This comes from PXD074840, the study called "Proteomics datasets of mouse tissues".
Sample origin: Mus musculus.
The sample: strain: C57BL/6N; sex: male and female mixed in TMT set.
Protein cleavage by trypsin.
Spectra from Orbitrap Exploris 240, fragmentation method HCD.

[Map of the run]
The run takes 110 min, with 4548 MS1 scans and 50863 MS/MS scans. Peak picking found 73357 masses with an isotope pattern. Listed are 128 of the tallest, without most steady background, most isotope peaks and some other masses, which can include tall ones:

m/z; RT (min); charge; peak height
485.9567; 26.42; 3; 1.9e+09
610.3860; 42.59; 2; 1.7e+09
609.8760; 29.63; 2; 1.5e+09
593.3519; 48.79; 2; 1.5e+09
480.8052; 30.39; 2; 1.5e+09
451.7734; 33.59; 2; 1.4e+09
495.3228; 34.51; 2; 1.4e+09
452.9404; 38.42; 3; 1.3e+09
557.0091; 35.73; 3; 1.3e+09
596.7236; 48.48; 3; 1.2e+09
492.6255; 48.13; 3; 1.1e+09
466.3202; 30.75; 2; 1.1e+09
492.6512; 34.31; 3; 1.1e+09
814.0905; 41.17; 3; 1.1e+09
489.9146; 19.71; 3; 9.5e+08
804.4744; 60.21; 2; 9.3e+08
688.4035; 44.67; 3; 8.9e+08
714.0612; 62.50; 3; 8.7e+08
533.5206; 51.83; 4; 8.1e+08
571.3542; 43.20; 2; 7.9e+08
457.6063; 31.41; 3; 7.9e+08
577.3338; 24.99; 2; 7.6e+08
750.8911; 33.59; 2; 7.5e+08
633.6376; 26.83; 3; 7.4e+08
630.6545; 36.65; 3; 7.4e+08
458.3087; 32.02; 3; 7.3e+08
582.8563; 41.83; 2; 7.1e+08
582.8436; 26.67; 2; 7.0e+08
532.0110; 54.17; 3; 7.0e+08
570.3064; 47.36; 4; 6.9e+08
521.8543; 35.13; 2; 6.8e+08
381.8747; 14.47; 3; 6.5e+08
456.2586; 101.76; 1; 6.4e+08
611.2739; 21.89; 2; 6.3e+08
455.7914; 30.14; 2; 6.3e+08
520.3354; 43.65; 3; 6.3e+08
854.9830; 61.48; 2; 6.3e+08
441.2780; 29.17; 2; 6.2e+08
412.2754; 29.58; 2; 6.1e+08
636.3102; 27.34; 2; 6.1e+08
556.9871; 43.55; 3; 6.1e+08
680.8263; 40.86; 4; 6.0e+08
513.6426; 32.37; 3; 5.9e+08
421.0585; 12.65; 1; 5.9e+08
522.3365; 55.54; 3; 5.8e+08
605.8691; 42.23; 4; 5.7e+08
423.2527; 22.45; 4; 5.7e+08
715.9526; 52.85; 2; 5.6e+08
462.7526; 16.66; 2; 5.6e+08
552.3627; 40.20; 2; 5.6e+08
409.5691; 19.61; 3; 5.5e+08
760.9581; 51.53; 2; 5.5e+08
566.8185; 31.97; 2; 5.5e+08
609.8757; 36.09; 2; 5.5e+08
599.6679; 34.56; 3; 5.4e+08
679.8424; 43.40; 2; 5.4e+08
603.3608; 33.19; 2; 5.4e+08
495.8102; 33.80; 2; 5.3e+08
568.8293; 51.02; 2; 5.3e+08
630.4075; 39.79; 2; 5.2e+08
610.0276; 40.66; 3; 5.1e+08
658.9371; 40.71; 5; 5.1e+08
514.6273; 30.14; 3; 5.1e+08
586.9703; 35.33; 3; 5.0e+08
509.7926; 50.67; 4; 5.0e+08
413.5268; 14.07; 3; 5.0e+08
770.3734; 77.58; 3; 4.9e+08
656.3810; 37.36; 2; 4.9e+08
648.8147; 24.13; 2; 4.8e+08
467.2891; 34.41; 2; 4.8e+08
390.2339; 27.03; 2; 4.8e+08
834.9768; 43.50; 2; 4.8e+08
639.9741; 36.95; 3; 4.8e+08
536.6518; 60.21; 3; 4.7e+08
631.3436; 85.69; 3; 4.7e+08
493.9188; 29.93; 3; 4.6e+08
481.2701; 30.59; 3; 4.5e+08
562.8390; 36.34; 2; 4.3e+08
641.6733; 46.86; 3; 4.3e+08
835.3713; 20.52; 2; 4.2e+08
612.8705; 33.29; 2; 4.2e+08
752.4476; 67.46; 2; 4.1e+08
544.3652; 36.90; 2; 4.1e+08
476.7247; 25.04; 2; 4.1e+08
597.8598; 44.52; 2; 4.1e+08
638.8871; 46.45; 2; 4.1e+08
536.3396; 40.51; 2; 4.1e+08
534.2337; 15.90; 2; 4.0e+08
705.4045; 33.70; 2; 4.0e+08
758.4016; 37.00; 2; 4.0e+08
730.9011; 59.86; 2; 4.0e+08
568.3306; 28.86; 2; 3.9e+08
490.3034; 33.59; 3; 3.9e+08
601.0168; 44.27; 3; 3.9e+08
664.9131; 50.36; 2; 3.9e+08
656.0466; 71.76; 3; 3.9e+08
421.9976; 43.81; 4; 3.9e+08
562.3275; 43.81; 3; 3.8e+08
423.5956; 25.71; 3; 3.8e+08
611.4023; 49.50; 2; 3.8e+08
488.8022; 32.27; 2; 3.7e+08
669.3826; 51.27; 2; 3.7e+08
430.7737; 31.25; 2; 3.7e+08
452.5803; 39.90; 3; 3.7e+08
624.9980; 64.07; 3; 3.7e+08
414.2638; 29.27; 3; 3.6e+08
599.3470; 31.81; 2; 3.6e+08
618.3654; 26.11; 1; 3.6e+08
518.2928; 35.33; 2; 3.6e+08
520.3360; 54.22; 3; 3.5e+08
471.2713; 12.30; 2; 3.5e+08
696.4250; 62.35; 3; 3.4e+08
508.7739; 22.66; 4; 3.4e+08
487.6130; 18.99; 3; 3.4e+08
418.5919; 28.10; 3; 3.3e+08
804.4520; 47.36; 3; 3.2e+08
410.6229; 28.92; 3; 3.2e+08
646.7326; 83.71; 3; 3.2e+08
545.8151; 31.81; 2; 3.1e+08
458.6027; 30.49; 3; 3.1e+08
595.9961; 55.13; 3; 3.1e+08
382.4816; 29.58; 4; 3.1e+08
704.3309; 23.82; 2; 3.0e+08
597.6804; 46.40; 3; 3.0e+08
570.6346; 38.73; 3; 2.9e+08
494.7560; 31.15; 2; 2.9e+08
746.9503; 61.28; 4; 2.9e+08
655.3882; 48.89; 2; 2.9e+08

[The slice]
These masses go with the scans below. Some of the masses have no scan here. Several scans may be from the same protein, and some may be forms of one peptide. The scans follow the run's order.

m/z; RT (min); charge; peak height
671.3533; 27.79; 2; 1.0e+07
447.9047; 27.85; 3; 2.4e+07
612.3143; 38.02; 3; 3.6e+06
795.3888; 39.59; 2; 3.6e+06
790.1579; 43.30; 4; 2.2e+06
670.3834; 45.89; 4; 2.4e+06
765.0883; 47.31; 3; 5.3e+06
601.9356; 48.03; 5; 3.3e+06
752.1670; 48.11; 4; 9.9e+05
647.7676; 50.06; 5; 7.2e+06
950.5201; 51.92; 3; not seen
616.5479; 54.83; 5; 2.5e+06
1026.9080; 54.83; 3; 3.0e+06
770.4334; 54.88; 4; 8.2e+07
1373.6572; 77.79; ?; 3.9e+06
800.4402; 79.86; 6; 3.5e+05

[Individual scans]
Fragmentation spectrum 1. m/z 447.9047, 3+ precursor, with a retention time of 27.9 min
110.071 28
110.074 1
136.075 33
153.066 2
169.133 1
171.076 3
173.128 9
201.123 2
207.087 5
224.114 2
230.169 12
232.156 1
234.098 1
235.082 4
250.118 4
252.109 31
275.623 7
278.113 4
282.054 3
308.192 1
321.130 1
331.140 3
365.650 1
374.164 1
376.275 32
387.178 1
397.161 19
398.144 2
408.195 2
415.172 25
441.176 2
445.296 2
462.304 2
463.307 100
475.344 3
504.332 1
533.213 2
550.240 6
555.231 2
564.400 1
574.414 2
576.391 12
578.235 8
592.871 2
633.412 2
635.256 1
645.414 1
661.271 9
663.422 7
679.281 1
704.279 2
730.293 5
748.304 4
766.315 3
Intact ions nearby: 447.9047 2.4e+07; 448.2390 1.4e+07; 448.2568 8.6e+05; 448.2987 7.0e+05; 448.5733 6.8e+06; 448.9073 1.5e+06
Possible sequences:
* HNYYTSISK[TMT6plex] (0.99)
Protein: Phosphoglycerate mutase 2 (Pgam2, O70250)
Fragment assignments:
110.071 28 imm H
110.074 1 ?
136.075 33 imm Y
153.066 2 ?
169.133 1 ?
171.076 3 ?
173.128 9 internal SI-CO
201.123 2 internal SI
207.087 5 ?
224.114 2 a2
230.169 12 intact tag
232.156 1 y2²⁺
234.098 1 b2-H2O
235.082 4 b2-NH3
250.118 4 internal NY-CO
252.109 31 b2
275.623 7 ?
278.113 4 internal NY
282.054 3 ?
308.192 1 ?
321.130 1 ?
331.140 3 b5-H2O²⁺
365.650 1 ?
374.164 1 ?
376.275 32 y1
387.178 1 a3
397.161 19 b3-H2O
398.144 2 b3-NH3
408.195 2 ?
415.172 25 b3
441.176 2 internal NYY
445.296 2 y2-H2O
462.304 2 ?
463.307 100 y2
475.344 3 ?
504.332 1 ?
533.213 2 ?
550.240 6 a4
555.231 2 ?
564.400 1 ?
574.414 2 ?
576.391 12 y3
578.235 8 b4
592.871 2 ?
633.412 2 ?
635.256 1 ?
645.414 1 y4-H2O
661.271 9 b5-H2O
663.422 7 y4
679.281 1 b5
704.279 2 ?
730.293 5 ?
748.304 4 b6-H2O
766.315 3 b6

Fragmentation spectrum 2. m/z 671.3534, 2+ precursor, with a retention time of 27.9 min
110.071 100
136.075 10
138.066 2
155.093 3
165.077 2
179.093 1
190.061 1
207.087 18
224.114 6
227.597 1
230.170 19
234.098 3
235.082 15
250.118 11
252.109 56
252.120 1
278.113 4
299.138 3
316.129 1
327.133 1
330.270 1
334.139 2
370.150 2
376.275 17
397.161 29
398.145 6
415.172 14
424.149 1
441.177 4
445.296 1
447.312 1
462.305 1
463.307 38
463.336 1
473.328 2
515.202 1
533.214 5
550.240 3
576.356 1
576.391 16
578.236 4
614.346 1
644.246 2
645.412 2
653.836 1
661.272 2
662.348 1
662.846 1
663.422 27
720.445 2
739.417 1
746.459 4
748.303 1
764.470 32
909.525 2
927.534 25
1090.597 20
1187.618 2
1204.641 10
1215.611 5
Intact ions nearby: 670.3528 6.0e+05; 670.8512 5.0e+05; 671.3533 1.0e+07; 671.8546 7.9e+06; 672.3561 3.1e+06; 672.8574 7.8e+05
The same neutral mass as scan 1, in a different charge state and at about the same time. The peaks in common include that scan's b2, b3, b4, y1, y2, y3 and y4.
Possible sequences:
* HNYYTSISK[TMT6plex] (0.99)
Protein: Phosphoglycerate mutase 2 (Pgam2, O70250)
Fragment assignments:
110.071 100 imm H
136.075 10 imm Y
138.066 2 ?
155.093 3 ?
165.077 2 ?
179.093 1 ?
190.061 1 ?
207.087 18 ?
224.114 6 a2
227.597 1 ?
230.170 19 intact tag
234.098 3 b2-H2O
235.082 15 b2-NH3
250.118 11 internal NY-CO
252.109 56 b2
252.120 1 ?
278.113 4 internal NY
299.138 3 internal YY-CO
316.129 1 ?
327.133 1 internal YY
330.270 1 ?
334.139 2 ?
370.150 2 ?
376.275 17 y1
397.161 29 b3-H2O
398.145 6 b3-NH3
415.172 14 b3
424.149 1 ?
441.177 4 internal NYY
445.296 1 y2-H2O
447.312 1 ?
462.305 1 ?
463.307 38 y2
463.336 1 ?
473.328 2 ?
515.202 1 ?
533.214 5 ?
550.240 3 a4
576.356 1 ?
576.391 16 y3
578.236 4 b4
614.346 1 ?
644.246 2 ?
645.412 2 y4-H2O
653.836 1 ?
661.272 2 b5-H2O
662.348 1 precursor-H2O²⁺
662.846 1 precursor-NH3²⁺
663.422 27 y4
720.445 2 ?
739.417 1 ?
746.459 4 y5-H2O
748.303 1 b6-H2O
764.470 32 y5
909.525 2 y6-H2O
927.534 25 y6
1090.597 20 y7
1187.618 2 y8-NH3
1204.641 10 y8
1215.611 5 ?

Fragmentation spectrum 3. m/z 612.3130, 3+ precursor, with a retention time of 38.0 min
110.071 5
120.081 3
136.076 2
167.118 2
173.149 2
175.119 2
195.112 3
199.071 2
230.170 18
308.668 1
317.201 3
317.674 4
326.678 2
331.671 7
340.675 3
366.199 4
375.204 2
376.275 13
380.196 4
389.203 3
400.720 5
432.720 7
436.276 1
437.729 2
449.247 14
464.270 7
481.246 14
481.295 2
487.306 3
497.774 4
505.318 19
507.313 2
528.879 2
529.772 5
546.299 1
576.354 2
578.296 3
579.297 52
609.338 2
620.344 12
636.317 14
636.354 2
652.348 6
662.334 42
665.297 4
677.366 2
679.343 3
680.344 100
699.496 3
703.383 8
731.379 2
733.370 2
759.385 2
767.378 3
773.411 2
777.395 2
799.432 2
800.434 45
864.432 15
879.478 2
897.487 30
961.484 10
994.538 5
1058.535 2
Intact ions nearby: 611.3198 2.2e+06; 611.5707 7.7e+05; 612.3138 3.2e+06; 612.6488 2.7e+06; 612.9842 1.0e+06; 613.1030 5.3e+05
Possible sequences:
* [TMT6plex]-SFDTPPPPM[Oxidation]DEK[TMT6plex] (0.99)
Protein: Phosphoglycerate mutase 2 (Pgam2, O70250)
Fragment assignments:
110.071 5 ?
120.081 3 imm F
136.076 2 ?
167.118 2 internal PP-CO
173.149 2 ?
175.119 2 ?
195.112 3 internal PP
199.071 2 ?
230.170 18 intact tag
308.668 1 ?
317.201 3 b1
317.674 4 ?
326.678 2 ?
331.671 7 ?
340.675 3 ?
366.199 4 ?
375.204 2 ?
376.275 13 y1
380.196 4 ?
389.203 3 ?
400.720 5 y5-CH4SO²⁺
432.720 7 y5²⁺
436.276 1 a2
437.729 2 ?
449.247 14 y6-CH4SO²⁺
464.270 7 b2
481.246 14 y6²⁺
481.295 2 ?
487.306 3 y2-H2O
497.774 4 y7-CH4SO²⁺
505.318 19 y2
507.313 2 ?
528.879 2 ?
529.772 5 y7²⁺
546.299 1 y8-CH4SO²⁺
576.354 2 ?
578.296 3 y8²⁺
579.297 52 b3
609.338 2 ?
620.344 12 y3
636.317 14 ?
636.354 2 ?
652.348 6 a4
662.334 42 b4-H2O
665.297 4 ?
677.366 2 ?
679.343 3 ?
680.344 100 b4
699.496 3 ?
703.383 8 y4-CH4SO
731.379 2 ?
733.370 2 ?
759.385 2 b5-H2O
767.378 3 y4
773.411 2 ?
777.395 2 b5
799.432 2 ?
800.434 45 y5-CH4SO
864.432 15 y5
879.478 2 ?
897.487 30 y6-CH4SO
961.484 10 y6
994.538 5 y7-CH4SO
1058.535 2 y7

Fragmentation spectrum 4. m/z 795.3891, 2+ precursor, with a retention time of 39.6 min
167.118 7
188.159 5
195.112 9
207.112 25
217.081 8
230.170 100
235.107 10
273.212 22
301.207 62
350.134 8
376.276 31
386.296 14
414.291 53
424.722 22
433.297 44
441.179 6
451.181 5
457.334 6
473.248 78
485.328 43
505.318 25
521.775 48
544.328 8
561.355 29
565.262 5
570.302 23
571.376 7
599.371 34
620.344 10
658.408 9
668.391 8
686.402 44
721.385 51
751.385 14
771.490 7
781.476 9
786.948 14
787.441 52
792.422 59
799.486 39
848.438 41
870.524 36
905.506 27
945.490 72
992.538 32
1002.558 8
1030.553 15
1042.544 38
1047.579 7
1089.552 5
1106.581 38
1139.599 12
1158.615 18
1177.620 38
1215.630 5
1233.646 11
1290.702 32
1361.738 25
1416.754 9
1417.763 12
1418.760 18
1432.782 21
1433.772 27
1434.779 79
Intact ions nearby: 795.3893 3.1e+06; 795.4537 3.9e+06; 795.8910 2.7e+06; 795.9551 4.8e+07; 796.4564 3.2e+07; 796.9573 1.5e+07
Against scan 3, the neutral mass is about 245.15 Da lighter. The peaks in common include that scan's y1, y2 and y3.
Possible sequences:
* SFDTPPPPMDEK[TMT6plex] (0.99)
Protein: Phosphoglycerate mutase 2 (Pgam2, O70250)
Fragment assignments:
167.118 7 ?
188.159 5 ?
195.112 9 ?
207.112 25 a2
217.081 8 ?
230.170 100 intact tag
235.107 10 b2
273.212 22 ?
301.207 62 ?
350.134 8 b3
376.276 31 y1
386.296 14 ?
414.291 53 ?
424.722 22 ?
433.297 44 ?
441.179 6 internal PPMD
451.181 5 b4
457.334 6 ?
473.248 78 y6²⁺
485.328 43 ?
505.318 25 y2
521.775 48 y7²⁺
544.328 8 ?
561.355 29 ?
565.262 5 ?
570.302 23 y8²⁺
571.376 7 ?
599.371 34 ?
620.344 10 y3
658.408 9 ?
668.391 8 ?
686.402 44 ?
721.385 51 ?
751.385 14 y4
771.490 7 ?
781.476 9 ?
786.948 14 ?
787.441 52 ?
792.422 59 ?
799.486 39 ?
848.438 41 y5
870.524 36 ?
905.506 27 ?
945.490 72 y6
992.538 32 ?
1002.558 8 ?
1030.553 15 ?
1042.544 38 y7
1047.579 7 ?
1089.552 5 ?
1106.581 38 ?
1139.599 12 y8
1158.615 18 ?
1177.620 38 ?
1215.630 5 ?
1233.646 11 ?
1290.702 32 ?
1361.738 25 ?
1416.754 9 ?
1417.763 12 ?
1418.760 18 ?
1432.782 21 ?
1433.772 27 ?
1434.779 79 ?

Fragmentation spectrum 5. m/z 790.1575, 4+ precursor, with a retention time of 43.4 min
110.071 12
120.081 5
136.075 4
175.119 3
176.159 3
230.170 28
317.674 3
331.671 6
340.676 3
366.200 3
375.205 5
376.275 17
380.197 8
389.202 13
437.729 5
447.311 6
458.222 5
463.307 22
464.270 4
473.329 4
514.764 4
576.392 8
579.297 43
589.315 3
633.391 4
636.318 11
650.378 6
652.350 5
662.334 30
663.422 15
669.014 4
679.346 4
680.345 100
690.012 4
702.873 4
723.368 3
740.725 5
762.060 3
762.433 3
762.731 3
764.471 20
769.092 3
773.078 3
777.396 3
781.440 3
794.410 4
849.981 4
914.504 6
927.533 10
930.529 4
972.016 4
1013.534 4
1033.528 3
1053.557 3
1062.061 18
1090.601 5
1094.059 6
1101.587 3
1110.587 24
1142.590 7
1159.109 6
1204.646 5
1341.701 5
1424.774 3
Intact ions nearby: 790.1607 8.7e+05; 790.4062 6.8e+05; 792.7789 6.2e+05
Relative to scan 3, this peptide measures about 1322.68 Da heavier. Recurring here: that scan's b2, b3, b4, b5 and y1. Moved by the same mass, divided by the ion's charge: scan 3's y5²⁺ to 1094.059 (y14²⁺ here), y6²⁺ to 1142.590 (y15²⁺ here).
Possible sequences:
* [TMT6plex]-SFDTPPPPM[Oxidation]DEK[TMT6plex]HNYYTSISK[TMT6plex] (0.99)
Protein: Phosphoglycerate mutase 2 (Pgam2, O70250)
Fragment assignments:
110.071 12 imm H
120.081 5 imm F
136.075 4 imm Y
175.119 3 ?
176.159 3 ?
230.170 28 intact tag
317.674 3 ?
331.671 6 ?
340.676 3 ?
366.200 3 ?
375.205 5 ?
376.275 17 y1
380.197 8 ?
389.202 13 internal TSIS
437.729 5 ?
447.311 6 ?
458.222 5 ?
463.307 22 y2
464.270 4 b2
473.329 4 ?
514.764 4 ?
576.392 8 y3
579.297 43 b3
589.315 3 ?
633.391 4 ?
636.318 11 ?
650.378 6 ?
652.350 5 a4
662.334 30 b4-H2O
663.422 15 y4
669.014 4 ?
679.346 4 ?
680.345 100 b4
690.012 4 b14³⁺
702.873 4 ?
723.368 3 ?
740.725 5 ?
762.060 3 y15³⁺
762.433 3 ?
762.731 3 ?
764.471 20 y5
769.092 3 ?
773.078 3 ?
777.396 3 b5
781.440 3 ?
794.410 4 y16³⁺
849.981 4 y10²⁺
914.504 6 y11²⁺
927.533 10 y6
930.529 4 ?
972.016 4 y12²⁺
1013.534 4 ?
1033.528 3 ?
1053.557 3 ?
1062.061 18 y14-CH4SO²⁺
1090.601 5 y7
1094.059 6 y14²⁺
1101.587 3 ?
1110.587 24 y15-CH4SO²⁺
1142.590 7 y15²⁺
1159.109 6 ?
1204.646 5 y8
1341.701 5 y9
1424.774 3 ?

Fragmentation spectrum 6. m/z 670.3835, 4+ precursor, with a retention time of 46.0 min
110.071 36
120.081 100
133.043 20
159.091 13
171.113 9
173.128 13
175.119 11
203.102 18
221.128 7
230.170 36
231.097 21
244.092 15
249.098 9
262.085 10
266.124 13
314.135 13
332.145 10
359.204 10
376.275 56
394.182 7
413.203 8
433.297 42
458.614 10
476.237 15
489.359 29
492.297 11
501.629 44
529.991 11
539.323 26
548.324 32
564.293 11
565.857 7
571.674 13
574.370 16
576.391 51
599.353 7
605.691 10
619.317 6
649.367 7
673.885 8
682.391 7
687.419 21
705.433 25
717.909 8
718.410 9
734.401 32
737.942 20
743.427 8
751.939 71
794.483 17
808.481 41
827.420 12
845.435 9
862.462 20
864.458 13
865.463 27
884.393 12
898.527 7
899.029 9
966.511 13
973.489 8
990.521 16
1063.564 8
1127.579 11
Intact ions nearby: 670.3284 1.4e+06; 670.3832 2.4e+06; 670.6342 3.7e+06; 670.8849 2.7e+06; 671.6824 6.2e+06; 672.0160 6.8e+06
Possible sequences:
* [TMT6plex]-RYAGLK[TMT6plex]PEELPTC[Carbamidomethyl]ESLK[TMT6plex] (0.99)
Protein: Phosphoglycerate mutase 2 (Pgam2, O70250)
Fragment assignments:
110.071 36 ?
120.081 100 ?
133.043 20 imm C(cam)
159.091 13 ?
171.113 9 ?
173.128 13 ?
175.119 11 ?
203.102 18 ?
221.128 7 ?
230.170 36 intact tag
231.097 21 ?
244.092 15 ?
249.098 9 ?
262.085 10 ?
266.124 13 ?
314.135 13 ?
332.145 10 ?
359.204 10 ?
376.275 56 y1
394.182 7 ?
413.203 8 ?
433.297 42 ?
458.614 10 b8³⁺
476.237 15 ?
489.359 29 y2
492.297 11 ?
501.629 44 b9³⁺
529.991 11 ?
539.323 26 b10³⁺
548.324 32 ?
564.293 11 ?
565.857 7 b6-NH3²⁺
571.674 13 b11³⁺
574.370 16 b6²⁺
576.391 51 y3
599.353 7 ?
605.691 10 ?
619.317 6 ?
649.367 7 ?
673.885 8 ?
682.391 7 ?
687.419 21 b8²⁺
705.433 25 y4
717.909 8 ?
718.410 9 ?
734.401 32 ?
737.942 20 ?
743.427 8 b9-NH3²⁺
751.939 71 b9²⁺
794.483 17 ?
808.481 41 b10²⁺
827.420 12 ?
845.435 9 ?
862.462 20 ?
864.458 13 ?
865.463 27 y5
884.393 12 ?
898.527 7 b12-H2O²⁺
899.029 9 b12-H2O²⁺ isotope
966.511 13 y6
973.489 8 ?
990.521 16 ?
1063.564 8 y7
1127.579 11 ?

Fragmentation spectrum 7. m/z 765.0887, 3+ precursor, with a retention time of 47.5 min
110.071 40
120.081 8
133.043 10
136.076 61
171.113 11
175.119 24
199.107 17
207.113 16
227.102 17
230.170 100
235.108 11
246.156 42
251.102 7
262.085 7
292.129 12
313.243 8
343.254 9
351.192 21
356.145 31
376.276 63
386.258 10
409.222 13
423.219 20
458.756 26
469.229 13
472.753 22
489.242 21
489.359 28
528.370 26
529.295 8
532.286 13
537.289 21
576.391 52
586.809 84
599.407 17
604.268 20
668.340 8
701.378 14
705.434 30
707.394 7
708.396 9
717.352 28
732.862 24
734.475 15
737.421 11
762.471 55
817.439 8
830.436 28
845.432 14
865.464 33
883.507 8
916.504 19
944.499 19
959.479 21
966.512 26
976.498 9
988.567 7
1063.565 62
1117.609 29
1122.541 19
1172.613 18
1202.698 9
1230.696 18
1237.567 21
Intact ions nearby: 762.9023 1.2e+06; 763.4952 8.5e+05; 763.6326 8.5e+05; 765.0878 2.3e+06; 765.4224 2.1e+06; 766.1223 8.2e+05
Compared with scan 6, the neutral mass is about 385.26 Da lighter. Recurring here: that scan's y1, y2, y3, y4, y5, y6 and y7.
Possible sequences:
* YAGLK[TMT6plex]PEELPTC[Carbamidomethyl]ESLK[TMT6plex] (0.99)
Protein: Phosphoglycerate mutase 2 (Pgam2, O70250)
Fragment assignments:
110.071 40 ?
120.081 8 ?
133.043 10 imm C(cam)
136.076 61 imm Y
171.113 11 ?
175.119 24 ?
199.107 17 ?
207.113 16 a2
227.102 17 ?
230.170 100 intact tag
235.108 11 b2
246.156 42 ?
251.102 7 ?
262.085 7 ?
292.129 12 b3
313.243 8 ?
343.254 9 ?
351.192 21 ?
356.145 31 internal PEE
376.276 63 y1
386.258 10 ?
409.222 13 ?
423.219 20 ?
458.756 26 ?
469.229 13 internal PEEL
472.753 22 ?
489.242 21 ?
489.359 28 y2
528.370 26 internal GLK[TMT6plex]
529.295 8 ?
532.286 13 y7²⁺
537.289 21 ?
576.391 52 y3
586.809 84 ?
599.407 17 internal AGLK[TMT6plex]
604.268 20 ?
668.340 8 ?
701.378 14 ?
705.434 30 y4
707.394 7 ?
708.396 9 ?
717.352 28 ?
732.862 24 ?
734.475 15 a5
737.421 11 ?
762.471 55 b5
817.439 8 ?
830.436 28 ?
845.432 14 ?
865.464 33 y5
883.507 8 ?
916.504 19 ?
944.499 19 ?
959.479 21 ?
966.512 26 y6
976.498 9 ?
988.567 7 b7
1063.565 62 y7
1117.609 29 b8
1122.541 19 ?
1172.613 18 ?
1202.698 9 a9
1230.696 18 b9
1237.567 21 ?

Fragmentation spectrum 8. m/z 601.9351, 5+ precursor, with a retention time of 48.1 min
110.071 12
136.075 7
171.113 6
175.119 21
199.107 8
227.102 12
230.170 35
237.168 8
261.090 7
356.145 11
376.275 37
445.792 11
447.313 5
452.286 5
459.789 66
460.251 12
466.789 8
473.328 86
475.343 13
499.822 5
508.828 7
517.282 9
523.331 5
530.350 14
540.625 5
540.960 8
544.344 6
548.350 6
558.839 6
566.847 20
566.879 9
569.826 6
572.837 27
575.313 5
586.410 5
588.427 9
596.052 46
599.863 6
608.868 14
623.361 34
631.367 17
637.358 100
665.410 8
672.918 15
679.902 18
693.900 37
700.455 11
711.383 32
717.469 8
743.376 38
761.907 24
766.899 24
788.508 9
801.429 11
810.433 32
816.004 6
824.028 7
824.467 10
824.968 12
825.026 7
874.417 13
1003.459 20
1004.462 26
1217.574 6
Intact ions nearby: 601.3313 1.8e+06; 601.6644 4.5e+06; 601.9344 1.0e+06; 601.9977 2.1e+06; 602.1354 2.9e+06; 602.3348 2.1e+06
Possible sequences:
* RYAGLK[TMT6plex]PEELPTC[Carbamidomethyl]ESLK[TMT6plex]DTIAR (0.99)
Protein: Phosphoglycerate mutase 2 (Pgam2, O70250)
Fragment assignments:
110.071 12 ?
136.075 7 imm Y
171.113 6 ?
175.119 21 y1
199.107 8 ?
227.102 12 ?
230.170 35 intact tag
237.168 8 ?
261.090 7 ?
356.145 11 internal PEE
376.275 37 ?
445.792 11 ?
447.313 5 ?
452.286 5 ?
459.789 66 b6²⁺
460.251 12 ?
466.789 8 y6²⁺
473.328 86 ?
475.343 13 ?
499.822 5 ?
508.828 7 ?
517.282 9 ?
523.331 5 y7²⁺
530.350 14 ?
540.625 5 y12³⁺
540.960 8 y12³⁺ isotope
544.344 6 ?
548.350 6 ?
558.839 6 ?
566.847 20 y8²⁺
566.879 9 ?
569.826 6 ?
572.837 27 b8²⁺
575.313 5 y5
586.410 5 ?
588.427 9 ?
596.052 46 ?
599.863 6 ?
608.868 14 ?
623.361 34 ?
631.367 17 y9²⁺
637.358 100 b9²⁺
665.410 8 ?
672.918 15 ?
679.902 18 ?
693.900 37 b10²⁺
700.455 11 ?
711.383 32 y10²⁺
717.469 8 ?
743.376 38 ?
761.907 24 y11²⁺
766.899 24 ?
788.508 9 ?
801.429 11 y12-H2O²⁺
810.433 32 y12²⁺
816.004 6 ?
824.028 7 ?
824.467 10 ?
824.968 12 ?
825.026 7 ?
874.417 13 ?
1003.459 20 ?
1004.462 26 ?
1217.574 6 ?

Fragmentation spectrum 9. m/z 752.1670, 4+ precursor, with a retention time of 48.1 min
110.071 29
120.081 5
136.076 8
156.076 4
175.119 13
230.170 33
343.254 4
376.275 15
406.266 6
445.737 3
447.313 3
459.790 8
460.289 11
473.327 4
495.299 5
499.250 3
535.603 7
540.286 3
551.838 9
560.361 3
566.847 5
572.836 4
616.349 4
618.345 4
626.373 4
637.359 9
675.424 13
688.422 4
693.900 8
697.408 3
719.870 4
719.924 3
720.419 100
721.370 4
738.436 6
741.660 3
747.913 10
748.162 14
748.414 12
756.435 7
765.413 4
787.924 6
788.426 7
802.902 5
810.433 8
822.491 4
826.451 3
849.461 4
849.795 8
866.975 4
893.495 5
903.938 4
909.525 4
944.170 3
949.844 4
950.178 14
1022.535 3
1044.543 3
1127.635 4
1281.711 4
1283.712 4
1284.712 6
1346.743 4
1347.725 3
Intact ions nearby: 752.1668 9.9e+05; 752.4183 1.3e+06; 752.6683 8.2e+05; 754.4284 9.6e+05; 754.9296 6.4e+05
The same neutral mass as scan 8, at another charge and at about the same time. Recurring here: scan 8's b6²⁺, b8²⁺, b9²⁺, b10²⁺, y1, y8²⁺ and y12²⁺.
Possible sequences:
* RYAGLK[TMT6plex]PEELPTC[Carbamidomethyl]ESLK[TMT6plex]DTIAR (0.90)
Protein: Phosphoglycerate mutase 2 (Pgam2, O70250)
Fragment assignments:
110.071 29 ?
120.081 5 ?
136.076 8 imm Y
156.076 4 ?
175.119 13 y1
230.170 33 intact tag
343.254 4 ?
376.275 15 ?
406.266 6 ?
445.737 3 ?
447.313 3 ?
459.790 8 b6²⁺
460.289 11 y4
473.327 4 ?
495.299 5 ?
499.250 3 ?
535.603 7 ?
540.286 3 ?
551.838 9 ?
560.361 3 ?
566.847 5 y8²⁺
572.836 4 b8²⁺
616.349 4 ?
618.345 4 ?
626.373 4 ?
637.359 9 b9²⁺
675.424 13 ?
688.422 4 ?
693.900 8 b10²⁺
697.408 3 ?
719.870 4 ?
719.924 3 ?
720.419 100 ?
721.370 4 ?
738.436 6 ?
741.660 3 ?
747.913 10 precursor-NH3⁴⁺
748.162 14 precursor-NH3⁴⁺ isotope
748.414 12 precursor-NH3⁴⁺ 2nd isotope
756.435 7 ?
765.413 4 ?
787.924 6 ?
788.426 7 ?
802.902 5 ?
810.433 8 y12²⁺
822.491 4 ?
826.451 3 ?
849.461 4 b18³⁺
849.795 8 b18³⁺ isotope
866.975 4 y13²⁺
893.495 5 ?
903.938 4 ?
909.525 4 ?
944.170 3 ?
949.844 4 ?
950.178 14 ?
1022.535 3 ?
1044.543 3 y16²⁺
1127.635 4 b8-NH3
1281.711 4 ?
1283.712 4 ?
1284.712 6 ?
1346.743 4 ?
1347.725 3 ?

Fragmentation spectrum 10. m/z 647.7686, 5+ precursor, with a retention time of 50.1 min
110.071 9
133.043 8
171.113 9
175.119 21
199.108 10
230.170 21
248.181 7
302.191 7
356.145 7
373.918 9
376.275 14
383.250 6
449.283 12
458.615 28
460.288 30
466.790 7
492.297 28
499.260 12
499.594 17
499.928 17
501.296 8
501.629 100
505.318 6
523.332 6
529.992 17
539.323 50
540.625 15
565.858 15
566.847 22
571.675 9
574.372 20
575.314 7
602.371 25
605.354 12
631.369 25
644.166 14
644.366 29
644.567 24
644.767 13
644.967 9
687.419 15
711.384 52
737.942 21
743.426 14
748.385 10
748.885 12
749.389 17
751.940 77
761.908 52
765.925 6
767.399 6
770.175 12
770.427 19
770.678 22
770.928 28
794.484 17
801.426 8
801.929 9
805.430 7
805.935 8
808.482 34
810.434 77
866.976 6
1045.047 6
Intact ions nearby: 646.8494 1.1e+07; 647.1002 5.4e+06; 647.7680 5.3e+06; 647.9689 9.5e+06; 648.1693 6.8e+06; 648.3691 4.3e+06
Compared with scan 8, the neutral mass is about 229.17 Da heavier. Shared peaks include scan 8's y6²⁺, y7²⁺, y8²⁺, y9²⁺, y10²⁺, y11²⁺, y12²⁺ and y12³⁺. Moved by the same mass, divided by the ion's charge: scan 8's b6²⁺ to 574.372, b8²⁺ to 687.419, b9²⁺ to 751.940, b10²⁺ to 808.482.
Possible sequences:
* [TMT6plex]-RYAGLK[TMT6plex]PEELPTC[Carbamidomethyl]ESLK[TMT6plex]DTIAR (0.99)
Protein: Phosphoglycerate mutase 2 (Pgam2, O70250)
Fragment assignments:
110.071 9 ?
133.043 8 imm C(cam)
171.113 9 internal GL
175.119 21 y1
199.108 10 internal PT
230.170 21 intact tag
248.181 7 ?
302.191 7 ?
356.145 7 internal PEE
373.918 9 ?
376.275 14 ?
383.250 6 b6³⁺
449.283 12 ?
458.615 28 b8³⁺
460.288 30 y4
466.790 7 y6²⁺
492.297 28 ?
499.260 12 ?
499.594 17 ?
499.928 17 ?
501.296 8 ?
501.629 100 b9³⁺
505.318 6 ?
523.332 6 y7²⁺
529.992 17 ?
539.323 50 b10³⁺
540.625 15 y12³⁺
565.858 15 b6-NH3²⁺
566.847 22 y8²⁺
571.675 9 b11³⁺
574.372 20 b6²⁺
575.314 7 y5
602.371 25 ?
605.354 12 b12³⁺
631.369 25 y9²⁺
644.166 14 precursor-H2O⁵⁺
644.366 29 precursor-NH3⁵⁺
644.567 24 precursor-NH3⁵⁺ isotope
644.767 13 precursor-NH3⁵⁺ 2nd isotope
644.967 9 precursor-NH3⁵⁺ 3rd isotope
687.419 15 b8²⁺
711.384 52 y10²⁺
737.942 21 ?
743.426 14 b9-NH3²⁺
748.385 10 ?
748.885 12 ?
749.389 17 ?
751.940 77 b9²⁺
761.908 52 y11²⁺
765.925 6 ?
767.399 6 ?
770.175 12 ?
770.427 19 ?
770.678 22 ?
770.928 28 ?
794.484 17 ?
801.426 8 y12-H2O²⁺
801.929 9 y12-NH3²⁺
805.430 7 ?
805.935 8 ?
808.482 34 b10²⁺
810.434 77 y12²⁺
866.976 6 y13²⁺
1045.047 6 ?

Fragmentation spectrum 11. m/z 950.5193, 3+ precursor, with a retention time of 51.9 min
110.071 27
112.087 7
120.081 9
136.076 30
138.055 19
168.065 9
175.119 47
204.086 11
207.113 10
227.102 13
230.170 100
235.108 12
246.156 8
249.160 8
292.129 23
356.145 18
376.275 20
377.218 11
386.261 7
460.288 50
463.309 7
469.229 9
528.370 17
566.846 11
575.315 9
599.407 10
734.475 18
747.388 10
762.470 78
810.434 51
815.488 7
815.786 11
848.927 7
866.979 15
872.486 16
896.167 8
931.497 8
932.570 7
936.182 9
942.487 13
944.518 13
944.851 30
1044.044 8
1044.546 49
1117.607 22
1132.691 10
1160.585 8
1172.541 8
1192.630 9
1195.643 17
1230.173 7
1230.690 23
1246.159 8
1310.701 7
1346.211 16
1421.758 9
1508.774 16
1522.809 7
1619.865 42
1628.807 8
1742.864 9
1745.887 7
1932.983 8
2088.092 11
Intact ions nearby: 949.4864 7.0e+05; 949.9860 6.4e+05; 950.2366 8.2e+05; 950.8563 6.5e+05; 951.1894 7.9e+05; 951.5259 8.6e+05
Relative to scan 9, this peptide measures about 156.10 Da lighter. Recurring here: that scan's y1, y4, y8²⁺, y12²⁺, y13²⁺ and y16²⁺.
Possible sequences:
* YAGLK[TMT6plex]PEELPTC[Carbamidomethyl]ESLK[TMT6plex]DTIAR (0.99)
Protein: Phosphoglycerate mutase 2 (Pgam2, O70250)
Fragment assignments:
110.071 27 ?
112.087 7 imm R-NH3
120.081 9 ?
136.076 30 imm Y
138.055 19 ?
168.065 9 ?
175.119 47 y1
204.086 11 ?
207.113 10 a2
227.102 13 internal PE
230.170 100 intact tag
235.108 12 b2
246.156 8 y2
249.160 8 ?
292.129 23 b3
356.145 18 internal PEE
376.275 20 ?
377.218 11 ?
386.261 7 ?
460.288 50 y4
463.309 7 ?
469.229 9 internal PEEL
528.370 17 internal GLK[TMT6plex]
566.846 11 y8²⁺
575.315 9 y5
599.407 10 internal AGLK[TMT6plex]
734.475 18 a5
747.388 10 ?
762.470 78 b5
810.434 51 y12²⁺
815.488 7 ?
815.786 11 ?
848.927 7 ?
866.979 15 y13²⁺
872.486 16 y19³⁺
896.167 8 y20³⁺
931.497 8 y14²⁺
932.570 7 y6
936.182 9 ?
942.487 13 ?
944.518 13 precursor-H2O³⁺
944.851 30 precursor-NH3³⁺
1044.044 8 ?
1044.546 49 y16²⁺
1117.607 22 b8
1132.691 10 y8
1160.585 8 ?
1172.541 8 ?
1192.630 9 ?
1195.643 17 b17²⁺
1230.173 7 ?
1230.690 23 b9
1246.159 8 b18²⁺
1310.701 7 ?
1346.211 16 ?
1421.758 9 y10
1508.774 16 ?
1522.809 7 y11
1619.865 42 y12
1628.807 8 ?
1742.864 9 ?
1745.887 7 ?
1932.983 8 ?
2088.092 11 y16

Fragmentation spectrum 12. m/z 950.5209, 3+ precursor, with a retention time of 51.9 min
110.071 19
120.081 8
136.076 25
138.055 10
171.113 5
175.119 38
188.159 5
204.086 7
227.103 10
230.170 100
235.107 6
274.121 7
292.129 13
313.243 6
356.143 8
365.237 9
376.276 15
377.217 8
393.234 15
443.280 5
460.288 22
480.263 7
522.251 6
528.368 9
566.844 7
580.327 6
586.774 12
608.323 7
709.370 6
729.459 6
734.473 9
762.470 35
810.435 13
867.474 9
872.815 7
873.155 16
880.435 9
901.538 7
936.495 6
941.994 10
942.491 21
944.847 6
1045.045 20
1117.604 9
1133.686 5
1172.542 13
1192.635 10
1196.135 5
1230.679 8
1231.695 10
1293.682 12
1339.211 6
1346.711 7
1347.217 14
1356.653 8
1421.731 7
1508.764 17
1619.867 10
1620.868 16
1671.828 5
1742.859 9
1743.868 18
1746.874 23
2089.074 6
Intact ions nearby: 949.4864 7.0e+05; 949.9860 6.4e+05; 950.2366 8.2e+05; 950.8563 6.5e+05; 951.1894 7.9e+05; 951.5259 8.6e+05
The same precursor as scan 11 and at about the same time. The peaks in common include that scan's b5, b8, b9, y1, y4, y8²⁺, y12 and y12²⁺.
Possible sequences:
* YAGLK[TMT6plex]PEELPTC[Carbamidomethyl]ESLK[TMT6plex]DTIAR (0.90)
Protein: Phosphoglycerate mutase 2 (Pgam2, O70250)
Fragment assignments:
110.071 19 ?
120.081 8 ?
136.076 25 imm Y
138.055 10 ?
171.113 5 ?
175.119 38 y1
188.159 5 ?
204.086 7 ?
227.103 10 ?
230.170 100 intact tag
235.107 6 b2
274.121 7 b3-H2O
292.129 13 b3
313.243 6 ?
356.143 8 internal PEE
365.237 9 ?
376.276 15 ?
377.217 8 ?
393.234 15 ?
443.280 5 ?
460.288 22 y4
480.263 7 ?
522.251 6 ?
528.368 9 internal GLK[TMT6plex]
566.844 7 y8²⁺
580.327 6 ?
586.774 12 ?
608.323 7 ?
709.370 6 ?
729.459 6 ?
734.473 9 a5
762.470 35 b5
810.435 13 y12²⁺
867.474 9 ?
872.815 7 ?
873.155 16 ?
880.435 9 ?
901.538 7 ?
936.495 6 ?
941.994 10 ?
942.491 21 ?
944.847 6 precursor-NH3³⁺
1045.045 20 ?
1117.604 9 b8
1133.686 5 ?
1172.542 13 ?
1192.635 10 ?
1196.135 5 ?
1230.679 8 b9
1231.695 10 ?
1293.682 12 b19-H2O²⁺
1339.211 6 ?
1346.711 7 ?
1347.217 14 ?
1356.653 8 ?
1421.731 7 ?
1508.764 17 ?
1619.867 10 y12
1620.868 16 y12 isotope
1671.828 5 ?
1742.859 9 ?
1743.868 18 ?
1746.874 23 ?
2089.074 6 ?

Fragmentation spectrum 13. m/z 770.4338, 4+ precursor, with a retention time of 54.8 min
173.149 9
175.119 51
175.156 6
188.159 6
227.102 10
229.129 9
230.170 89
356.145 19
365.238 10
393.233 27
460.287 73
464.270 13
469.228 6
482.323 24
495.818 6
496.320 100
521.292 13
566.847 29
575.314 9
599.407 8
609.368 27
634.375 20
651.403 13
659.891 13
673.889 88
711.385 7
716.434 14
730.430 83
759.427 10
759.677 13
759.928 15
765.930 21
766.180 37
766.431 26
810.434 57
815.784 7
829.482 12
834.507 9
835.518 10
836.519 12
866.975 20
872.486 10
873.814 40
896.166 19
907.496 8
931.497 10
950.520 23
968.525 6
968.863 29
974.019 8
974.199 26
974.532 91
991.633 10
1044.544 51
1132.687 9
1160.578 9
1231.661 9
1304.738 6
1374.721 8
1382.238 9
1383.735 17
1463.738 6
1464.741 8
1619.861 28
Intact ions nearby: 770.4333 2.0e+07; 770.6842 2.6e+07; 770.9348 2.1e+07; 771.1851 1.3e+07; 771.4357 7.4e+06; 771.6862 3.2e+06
Compared with scan 12, this peptide measures about 229.17 Da heavier. Recurring here: scan 12's y1, y4, y8²⁺, y12 and y12²⁺. Moved by the same mass: that scan's b2 to 464.270, b3 to 521.292, b5 to 991.633.
Possible sequences:
* [TMT6plex]-YAGLK[TMT6plex]PEELPTC[Carbamidomethyl]ESLK[TMT6plex]DTIAR (0.99)
Protein: Phosphoglycerate mutase 2 (Pgam2, O70250)
Fragment assignments:
173.149 9 ?
175.119 51 y1
175.156 6 ?
188.159 6 ?
227.102 10 internal PE
229.129 9 y2-NH3
230.170 89 intact tag
356.145 19 internal PEE
365.238 10 a1
393.233 27 b1
460.287 73 y4
464.270 13 b2
469.228 6 internal PEEL
482.323 24 ?
495.818 6 ?
496.320 100 b5²⁺
521.292 13 b3
566.847 29 y8²⁺
575.314 9 y5
599.407 8 internal AGLK[TMT6plex]
609.368 27 b7²⁺
634.375 20 b4
651.403 13 ?
659.891 13 ?
673.889 88 b8²⁺
711.385 7 y10²⁺
716.434 14 ?
730.430 83 b9²⁺
759.427 10 ?
759.677 13 ?
759.928 15 ?
765.930 21 precursor-H2O⁴⁺
766.180 37 precursor-NH3⁴⁺
766.431 26 precursor-NH3⁴⁺ isotope
810.434 57 y12²⁺
815.784 7 y17³⁺
829.482 12 b11²⁺
834.507 9 ?
835.518 10 ?
836.519 12 ?
866.975 20 y13²⁺
872.486 10 y19³⁺
873.814 40 b17³⁺
896.166 19 y20³⁺
907.496 8 b18³⁺
931.497 10 y14²⁺
950.520 23 ?
968.525 6 ?
968.863 29 b20³⁺
974.019 8 b13²⁺
974.199 26 ?
974.532 91 ?
991.633 10 b5
1044.544 51 y16²⁺
1132.687 9 y8
1160.578 9 ?
1231.661 9 ?
1304.738 6 ?
1374.721 8 ?
1382.238 9 ?
1383.735 17 ?
1463.738 6 ?
1464.741 8 ?
1619.861 28 y12

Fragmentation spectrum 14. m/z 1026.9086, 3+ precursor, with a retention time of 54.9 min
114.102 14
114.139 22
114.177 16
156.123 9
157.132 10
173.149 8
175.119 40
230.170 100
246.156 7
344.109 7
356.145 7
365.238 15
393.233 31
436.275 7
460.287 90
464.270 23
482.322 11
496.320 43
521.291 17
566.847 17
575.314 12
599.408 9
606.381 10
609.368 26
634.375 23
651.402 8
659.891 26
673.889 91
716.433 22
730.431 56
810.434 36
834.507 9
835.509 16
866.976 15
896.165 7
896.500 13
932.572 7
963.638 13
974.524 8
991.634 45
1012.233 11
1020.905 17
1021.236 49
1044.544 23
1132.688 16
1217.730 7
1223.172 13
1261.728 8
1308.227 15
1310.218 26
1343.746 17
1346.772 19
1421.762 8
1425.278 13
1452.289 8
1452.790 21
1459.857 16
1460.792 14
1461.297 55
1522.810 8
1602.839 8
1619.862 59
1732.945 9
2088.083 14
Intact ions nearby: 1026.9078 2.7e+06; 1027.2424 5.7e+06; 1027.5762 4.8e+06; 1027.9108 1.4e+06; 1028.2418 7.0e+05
Same neutral mass as scan 13, in a different charge state and at about the same time. The peaks in common include scan 13's y5, y8, y8²⁺, y12, y12²⁺, y13²⁺, y16²⁺ and y20³⁺.
Possible sequences:
* [TMT6plex]-YAGLK[TMT6plex]PEELPTC[Carbamidomethyl]ESLK[TMT6plex]DTIAR (0.99)
Protein: Phosphoglycerate mutase 2 (Pgam2, O70250)
Fragment assignments:
114.102 14 ?
114.139 22 ?
114.177 16 ?
156.123 9 ?
157.132 10 ?
173.149 8 ?
175.119 40 y1
230.170 100 intact tag
246.156 7 y2
344.109 7 ?
356.145 7 internal PEE
365.238 15 a1
393.233 31 b1
436.275 7 a2
460.287 90 y4
464.270 23 b2
482.322 11 ?
496.320 43 b5²⁺
521.291 17 b3
566.847 17 y8²⁺
575.314 12 y5
599.408 9 internal AGLK[TMT6plex]
606.381 10 a4
609.368 26 b7²⁺
634.375 23 b4
651.402 8 ?
659.891 26 ?
673.889 91 b8²⁺
716.433 22 ?
730.431 56 b9²⁺
810.434 36 y12²⁺
834.507 9 ?
835.509 16 ?
866.976 15 y13²⁺
896.165 7 y20³⁺
896.500 13 y20³⁺ isotope
932.572 7 y6
963.638 13 a5
974.524 8 ?
991.634 45 b5
1012.233 11 ?
1020.905 17 precursor-H2O³⁺
1021.236 49 precursor-NH3³⁺
1044.544 23 y16²⁺
1132.688 16 y8
1217.730 7 b7
1223.172 13 y17²⁺
1261.728 8 y9
1308.227 15 y19²⁺
1310.218 26 b17²⁺
1343.746 17 y20²⁺
1346.772 19 b8
1421.762 8 y10
1425.278 13 ?
1452.289 8 ?
1452.790 21 b20²⁺
1459.857 16 b9
1460.792 14 ?
1461.297 55 ?
1522.810 8 y11
1602.839 8 y12-NH3
1619.862 59 y12
1732.945 9 y13
2088.083 14 y16

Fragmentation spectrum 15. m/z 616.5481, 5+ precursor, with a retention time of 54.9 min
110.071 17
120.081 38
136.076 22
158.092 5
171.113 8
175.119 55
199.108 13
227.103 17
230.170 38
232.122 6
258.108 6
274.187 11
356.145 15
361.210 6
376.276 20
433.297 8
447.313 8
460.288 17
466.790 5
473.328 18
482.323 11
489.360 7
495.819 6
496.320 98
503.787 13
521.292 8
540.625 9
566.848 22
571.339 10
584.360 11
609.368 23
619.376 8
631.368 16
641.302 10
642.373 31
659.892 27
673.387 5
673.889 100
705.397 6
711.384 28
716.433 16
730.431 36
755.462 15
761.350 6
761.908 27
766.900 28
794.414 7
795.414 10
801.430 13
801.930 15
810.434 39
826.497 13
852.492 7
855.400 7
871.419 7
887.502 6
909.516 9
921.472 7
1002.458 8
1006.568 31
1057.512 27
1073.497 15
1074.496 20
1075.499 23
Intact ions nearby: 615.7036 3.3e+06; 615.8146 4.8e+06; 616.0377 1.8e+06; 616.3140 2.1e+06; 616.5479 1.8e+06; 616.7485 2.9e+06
Same neutral mass as scan 14, in a different charge state and at about the same time. The peaks in common include scan 14's b5²⁺, b7²⁺, b8²⁺, b9²⁺, y1, y4, y8²⁺ and y12²⁺.
Possible sequences:
* [TMT6plex]-YAGLK[TMT6plex]PEELPTC[Carbamidomethyl]ESLK[TMT6plex]DTIAR (0.99)
Protein: Phosphoglycerate mutase 2 (Pgam2, O70250)
Fragment assignments:
110.071 17 ?
120.081 38 ?
136.076 22 imm Y
158.092 5 y1-NH3
171.113 8 internal GL
175.119 55 y1
199.108 13 internal PT
227.103 17 internal PE
230.170 38 intact tag
232.122 6 ?
258.108 6 ?
274.187 11 ?
356.145 15 internal PEE
361.210 6 ?
376.276 20 ?
433.297 8 ?
447.313 8 ?
460.288 17 y4
466.790 5 y6²⁺
473.328 18 ?
482.323 11 ?
489.360 7 ?
495.819 6 ?
496.320 98 b5²⁺
503.787 13 ?
521.292 8 b3
540.625 9 y12³⁺
566.848 22 y8²⁺
571.339 10 ?
584.360 11 internal K[TMT6plex]PE
609.368 23 b7²⁺
619.376 8 ?
631.368 16 y9²⁺
641.302 10 ?
642.373 31 ?
659.892 27 ?
673.387 5 ?
673.889 100 b8²⁺
705.397 6 ?
711.384 28 y10²⁺
716.433 16 ?
730.431 36 b9²⁺
755.462 15 ?
761.350 6 ?
761.908 27 y11²⁺
766.900 28 ?
794.414 7 ?
795.414 10 ?
801.430 13 y12-H2O²⁺
801.930 15 y12-H2O²⁺ isotope
810.434 39 y12²⁺
826.497 13 ?
852.492 7 ?
855.400 7 ?
871.419 7 ?
887.502 6 ?
909.516 9 ?
921.472 7 ?
1002.458 8 ?
1006.568 31 ?
1057.512 27 ?
1073.497 15 ?
1074.496 20 ?
1075.499 23 ?

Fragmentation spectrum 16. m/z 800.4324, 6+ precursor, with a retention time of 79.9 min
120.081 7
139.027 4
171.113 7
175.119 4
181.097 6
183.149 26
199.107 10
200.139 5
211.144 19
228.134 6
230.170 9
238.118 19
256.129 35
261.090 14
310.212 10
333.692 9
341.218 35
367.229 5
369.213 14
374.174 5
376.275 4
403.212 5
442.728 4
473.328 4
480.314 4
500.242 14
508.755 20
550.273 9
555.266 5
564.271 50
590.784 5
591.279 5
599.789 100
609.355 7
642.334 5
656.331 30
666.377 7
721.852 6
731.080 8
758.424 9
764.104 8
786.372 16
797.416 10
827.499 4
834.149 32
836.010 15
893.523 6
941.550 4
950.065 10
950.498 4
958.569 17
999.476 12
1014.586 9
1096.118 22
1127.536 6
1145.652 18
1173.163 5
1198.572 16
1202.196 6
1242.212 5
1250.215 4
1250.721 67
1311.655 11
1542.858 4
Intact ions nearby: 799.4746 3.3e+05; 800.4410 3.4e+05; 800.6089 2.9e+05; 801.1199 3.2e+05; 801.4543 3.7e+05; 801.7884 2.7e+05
Possible sequences:
* [TMT6plex]-HLEGMSDQAIMELNLP[Oxidation]TGIPIVYELDQNLK[TMT6plex]PTK[TMT6plex]PMR at M+2 (0.70)
* [TMT6plex]-HLEGMSDQAIMELNLPTGIP[Oxidation]IVYELDQNLK[TMT6plex]PTK[TMT6plex]PMR at M+2 (0.10)
* [TMT6plex]-HLEGMSDQAIM[Oxidation]ELN[Deamidated]LPTGIPIVYELDQNLK[TMT6plex]PTK[TMT6plex]PMR at M+1 (0.05)
Protein: Phosphoglycerate mutase 2 (Pgam2, O70250)
Fragment assignments (first sequence):
120.081 7 ?
139.027 4 ?
171.113 7 internal GI
175.119 4 y1
181.097 6 internal PT-H2O
183.149 26 internal IP-CO
199.107 10 internal PT
200.139 5 internal LN-CO
211.144 19 internal IP
228.134 6 internal LN
230.170 9 intact tag
238.118 19 ?
256.129 35 ?
261.090 14 internal ME
310.212 10 internal PIV
333.692 9 b4²⁺
341.218 35 internal LNL
367.229 5 b1
369.213 14 internal TGIP
374.174 5 internal IME
376.275 4 ?
403.212 5 y3
442.728 4 b6²⁺
473.328 4 ?
480.314 4 b2
500.242 14 b7²⁺
508.755 20 ?
550.273 9 ?
555.266 5 b8-H2O²⁺
564.271 50 b8²⁺
590.784 5 b9-H2O²⁺
591.279 5 b9-NH3²⁺
599.789 100 b9²⁺
609.355 7 b3
642.334 5 ?
656.331 30 b10²⁺
666.377 7 b4
721.852 6 b11²⁺
731.080 8 y14³⁺
758.424 9 ?
764.104 8 y15³⁺
786.372 16 b12²⁺
797.416 10 b5
827.499 4 y10-NH3²⁺
834.149 32 y17³⁺
836.010 15 y10²⁺
893.523 6 y11²⁺
941.550 4 y6-NH3
950.065 10 y12²⁺
950.498 4 ?
958.569 17 y6
999.476 12 b7
1014.586 9 y13²⁺
1096.118 22 y14²⁺
1127.536 6 b8
1145.652 18 y15²⁺
1173.163 5 ?
1198.572 16 b9
1202.196 6 y16²⁺
1242.212 5 y17-NH3²⁺
1250.215 4 ?
1250.721 67 y17²⁺
1311.655 11 b10
1542.858 4 ?

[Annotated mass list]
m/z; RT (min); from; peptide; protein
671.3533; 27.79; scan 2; HNYYTSISK[TMT6plex]; Pgam2
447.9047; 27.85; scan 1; HNYYTSISK[TMT6plex]; Pgam2
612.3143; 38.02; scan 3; [TMT6plex]-SFDTPPPPM[Oxidation]DEK[TMT6plex]; Pgam2
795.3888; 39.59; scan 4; SFDTPPPPMDEK[TMT6plex]; Pgam2
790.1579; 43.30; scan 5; [TMT6plex]-SFDTPPPPM[Oxidation]DEK[TMT6plex]HNYYTSISK[TMT6plex]; Pgam2
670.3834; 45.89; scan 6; [TMT6plex]-RYAGLK[TMT6plex]PEELPTC[Carbamidomethyl]ESLK[TMT6plex]; Pgam2
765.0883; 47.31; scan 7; YAGLK[TMT6plex]PEELPTC[Carbamidomethyl]ESLK[TMT6plex]; Pgam2
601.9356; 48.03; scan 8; RYAGLK[TMT6plex]PEELPTC[Carbamidomethyl]ESLK[TMT6plex]DTIAR; Pgam2
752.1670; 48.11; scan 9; RYAGLK[TMT6plex]PEELPTC[Carbamidomethyl]ESLK[TMT6plex]DTIAR; Pgam2
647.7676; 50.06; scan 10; [TMT6plex]-RYAGLK[TMT6plex]PEELPTC[Carbamidomethyl]ESLK[TMT6plex]DTIAR; Pgam2
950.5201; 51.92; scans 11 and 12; YAGLK[TMT6plex]PEELPTC[Carbamidomethyl]ESLK[TMT6plex]DTIAR; Pgam2
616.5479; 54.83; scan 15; [TMT6plex]-YAGLK[TMT6plex]PEELPTC[Carbamidomethyl]ESLK[TMT6plex]DTIAR; Pgam2
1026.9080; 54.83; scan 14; [TMT6plex]-YAGLK[TMT6plex]PEELPTC[Carbamidomethyl]ESLK[TMT6plex]DTIAR; Pgam2
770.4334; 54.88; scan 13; [TMT6plex]-YAGLK[TMT6plex]PEELPTC[Carbamidomethyl]ESLK[TMT6plex]DTIAR; Pgam2
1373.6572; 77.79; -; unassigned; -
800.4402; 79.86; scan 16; [TMT6plex]-HLEGMSDQAIMELNLP[Oxidation]TGIPIVYELDQNLK[TMT6plex]PTK[TMT6plex]PMR at M+2 (modification uncertain); Pgam2

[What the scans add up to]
- Scans 1, 2, 3, 4, 5, 6, 7, 8, 9, 10, 11, 12, 13, 14, 15 and 16: 8 peptides of Phosphoglycerate mutase 2 (Pgam2, O70250). These scans cover residues 118-138, 141-162 and 196-231 of its 253 residues.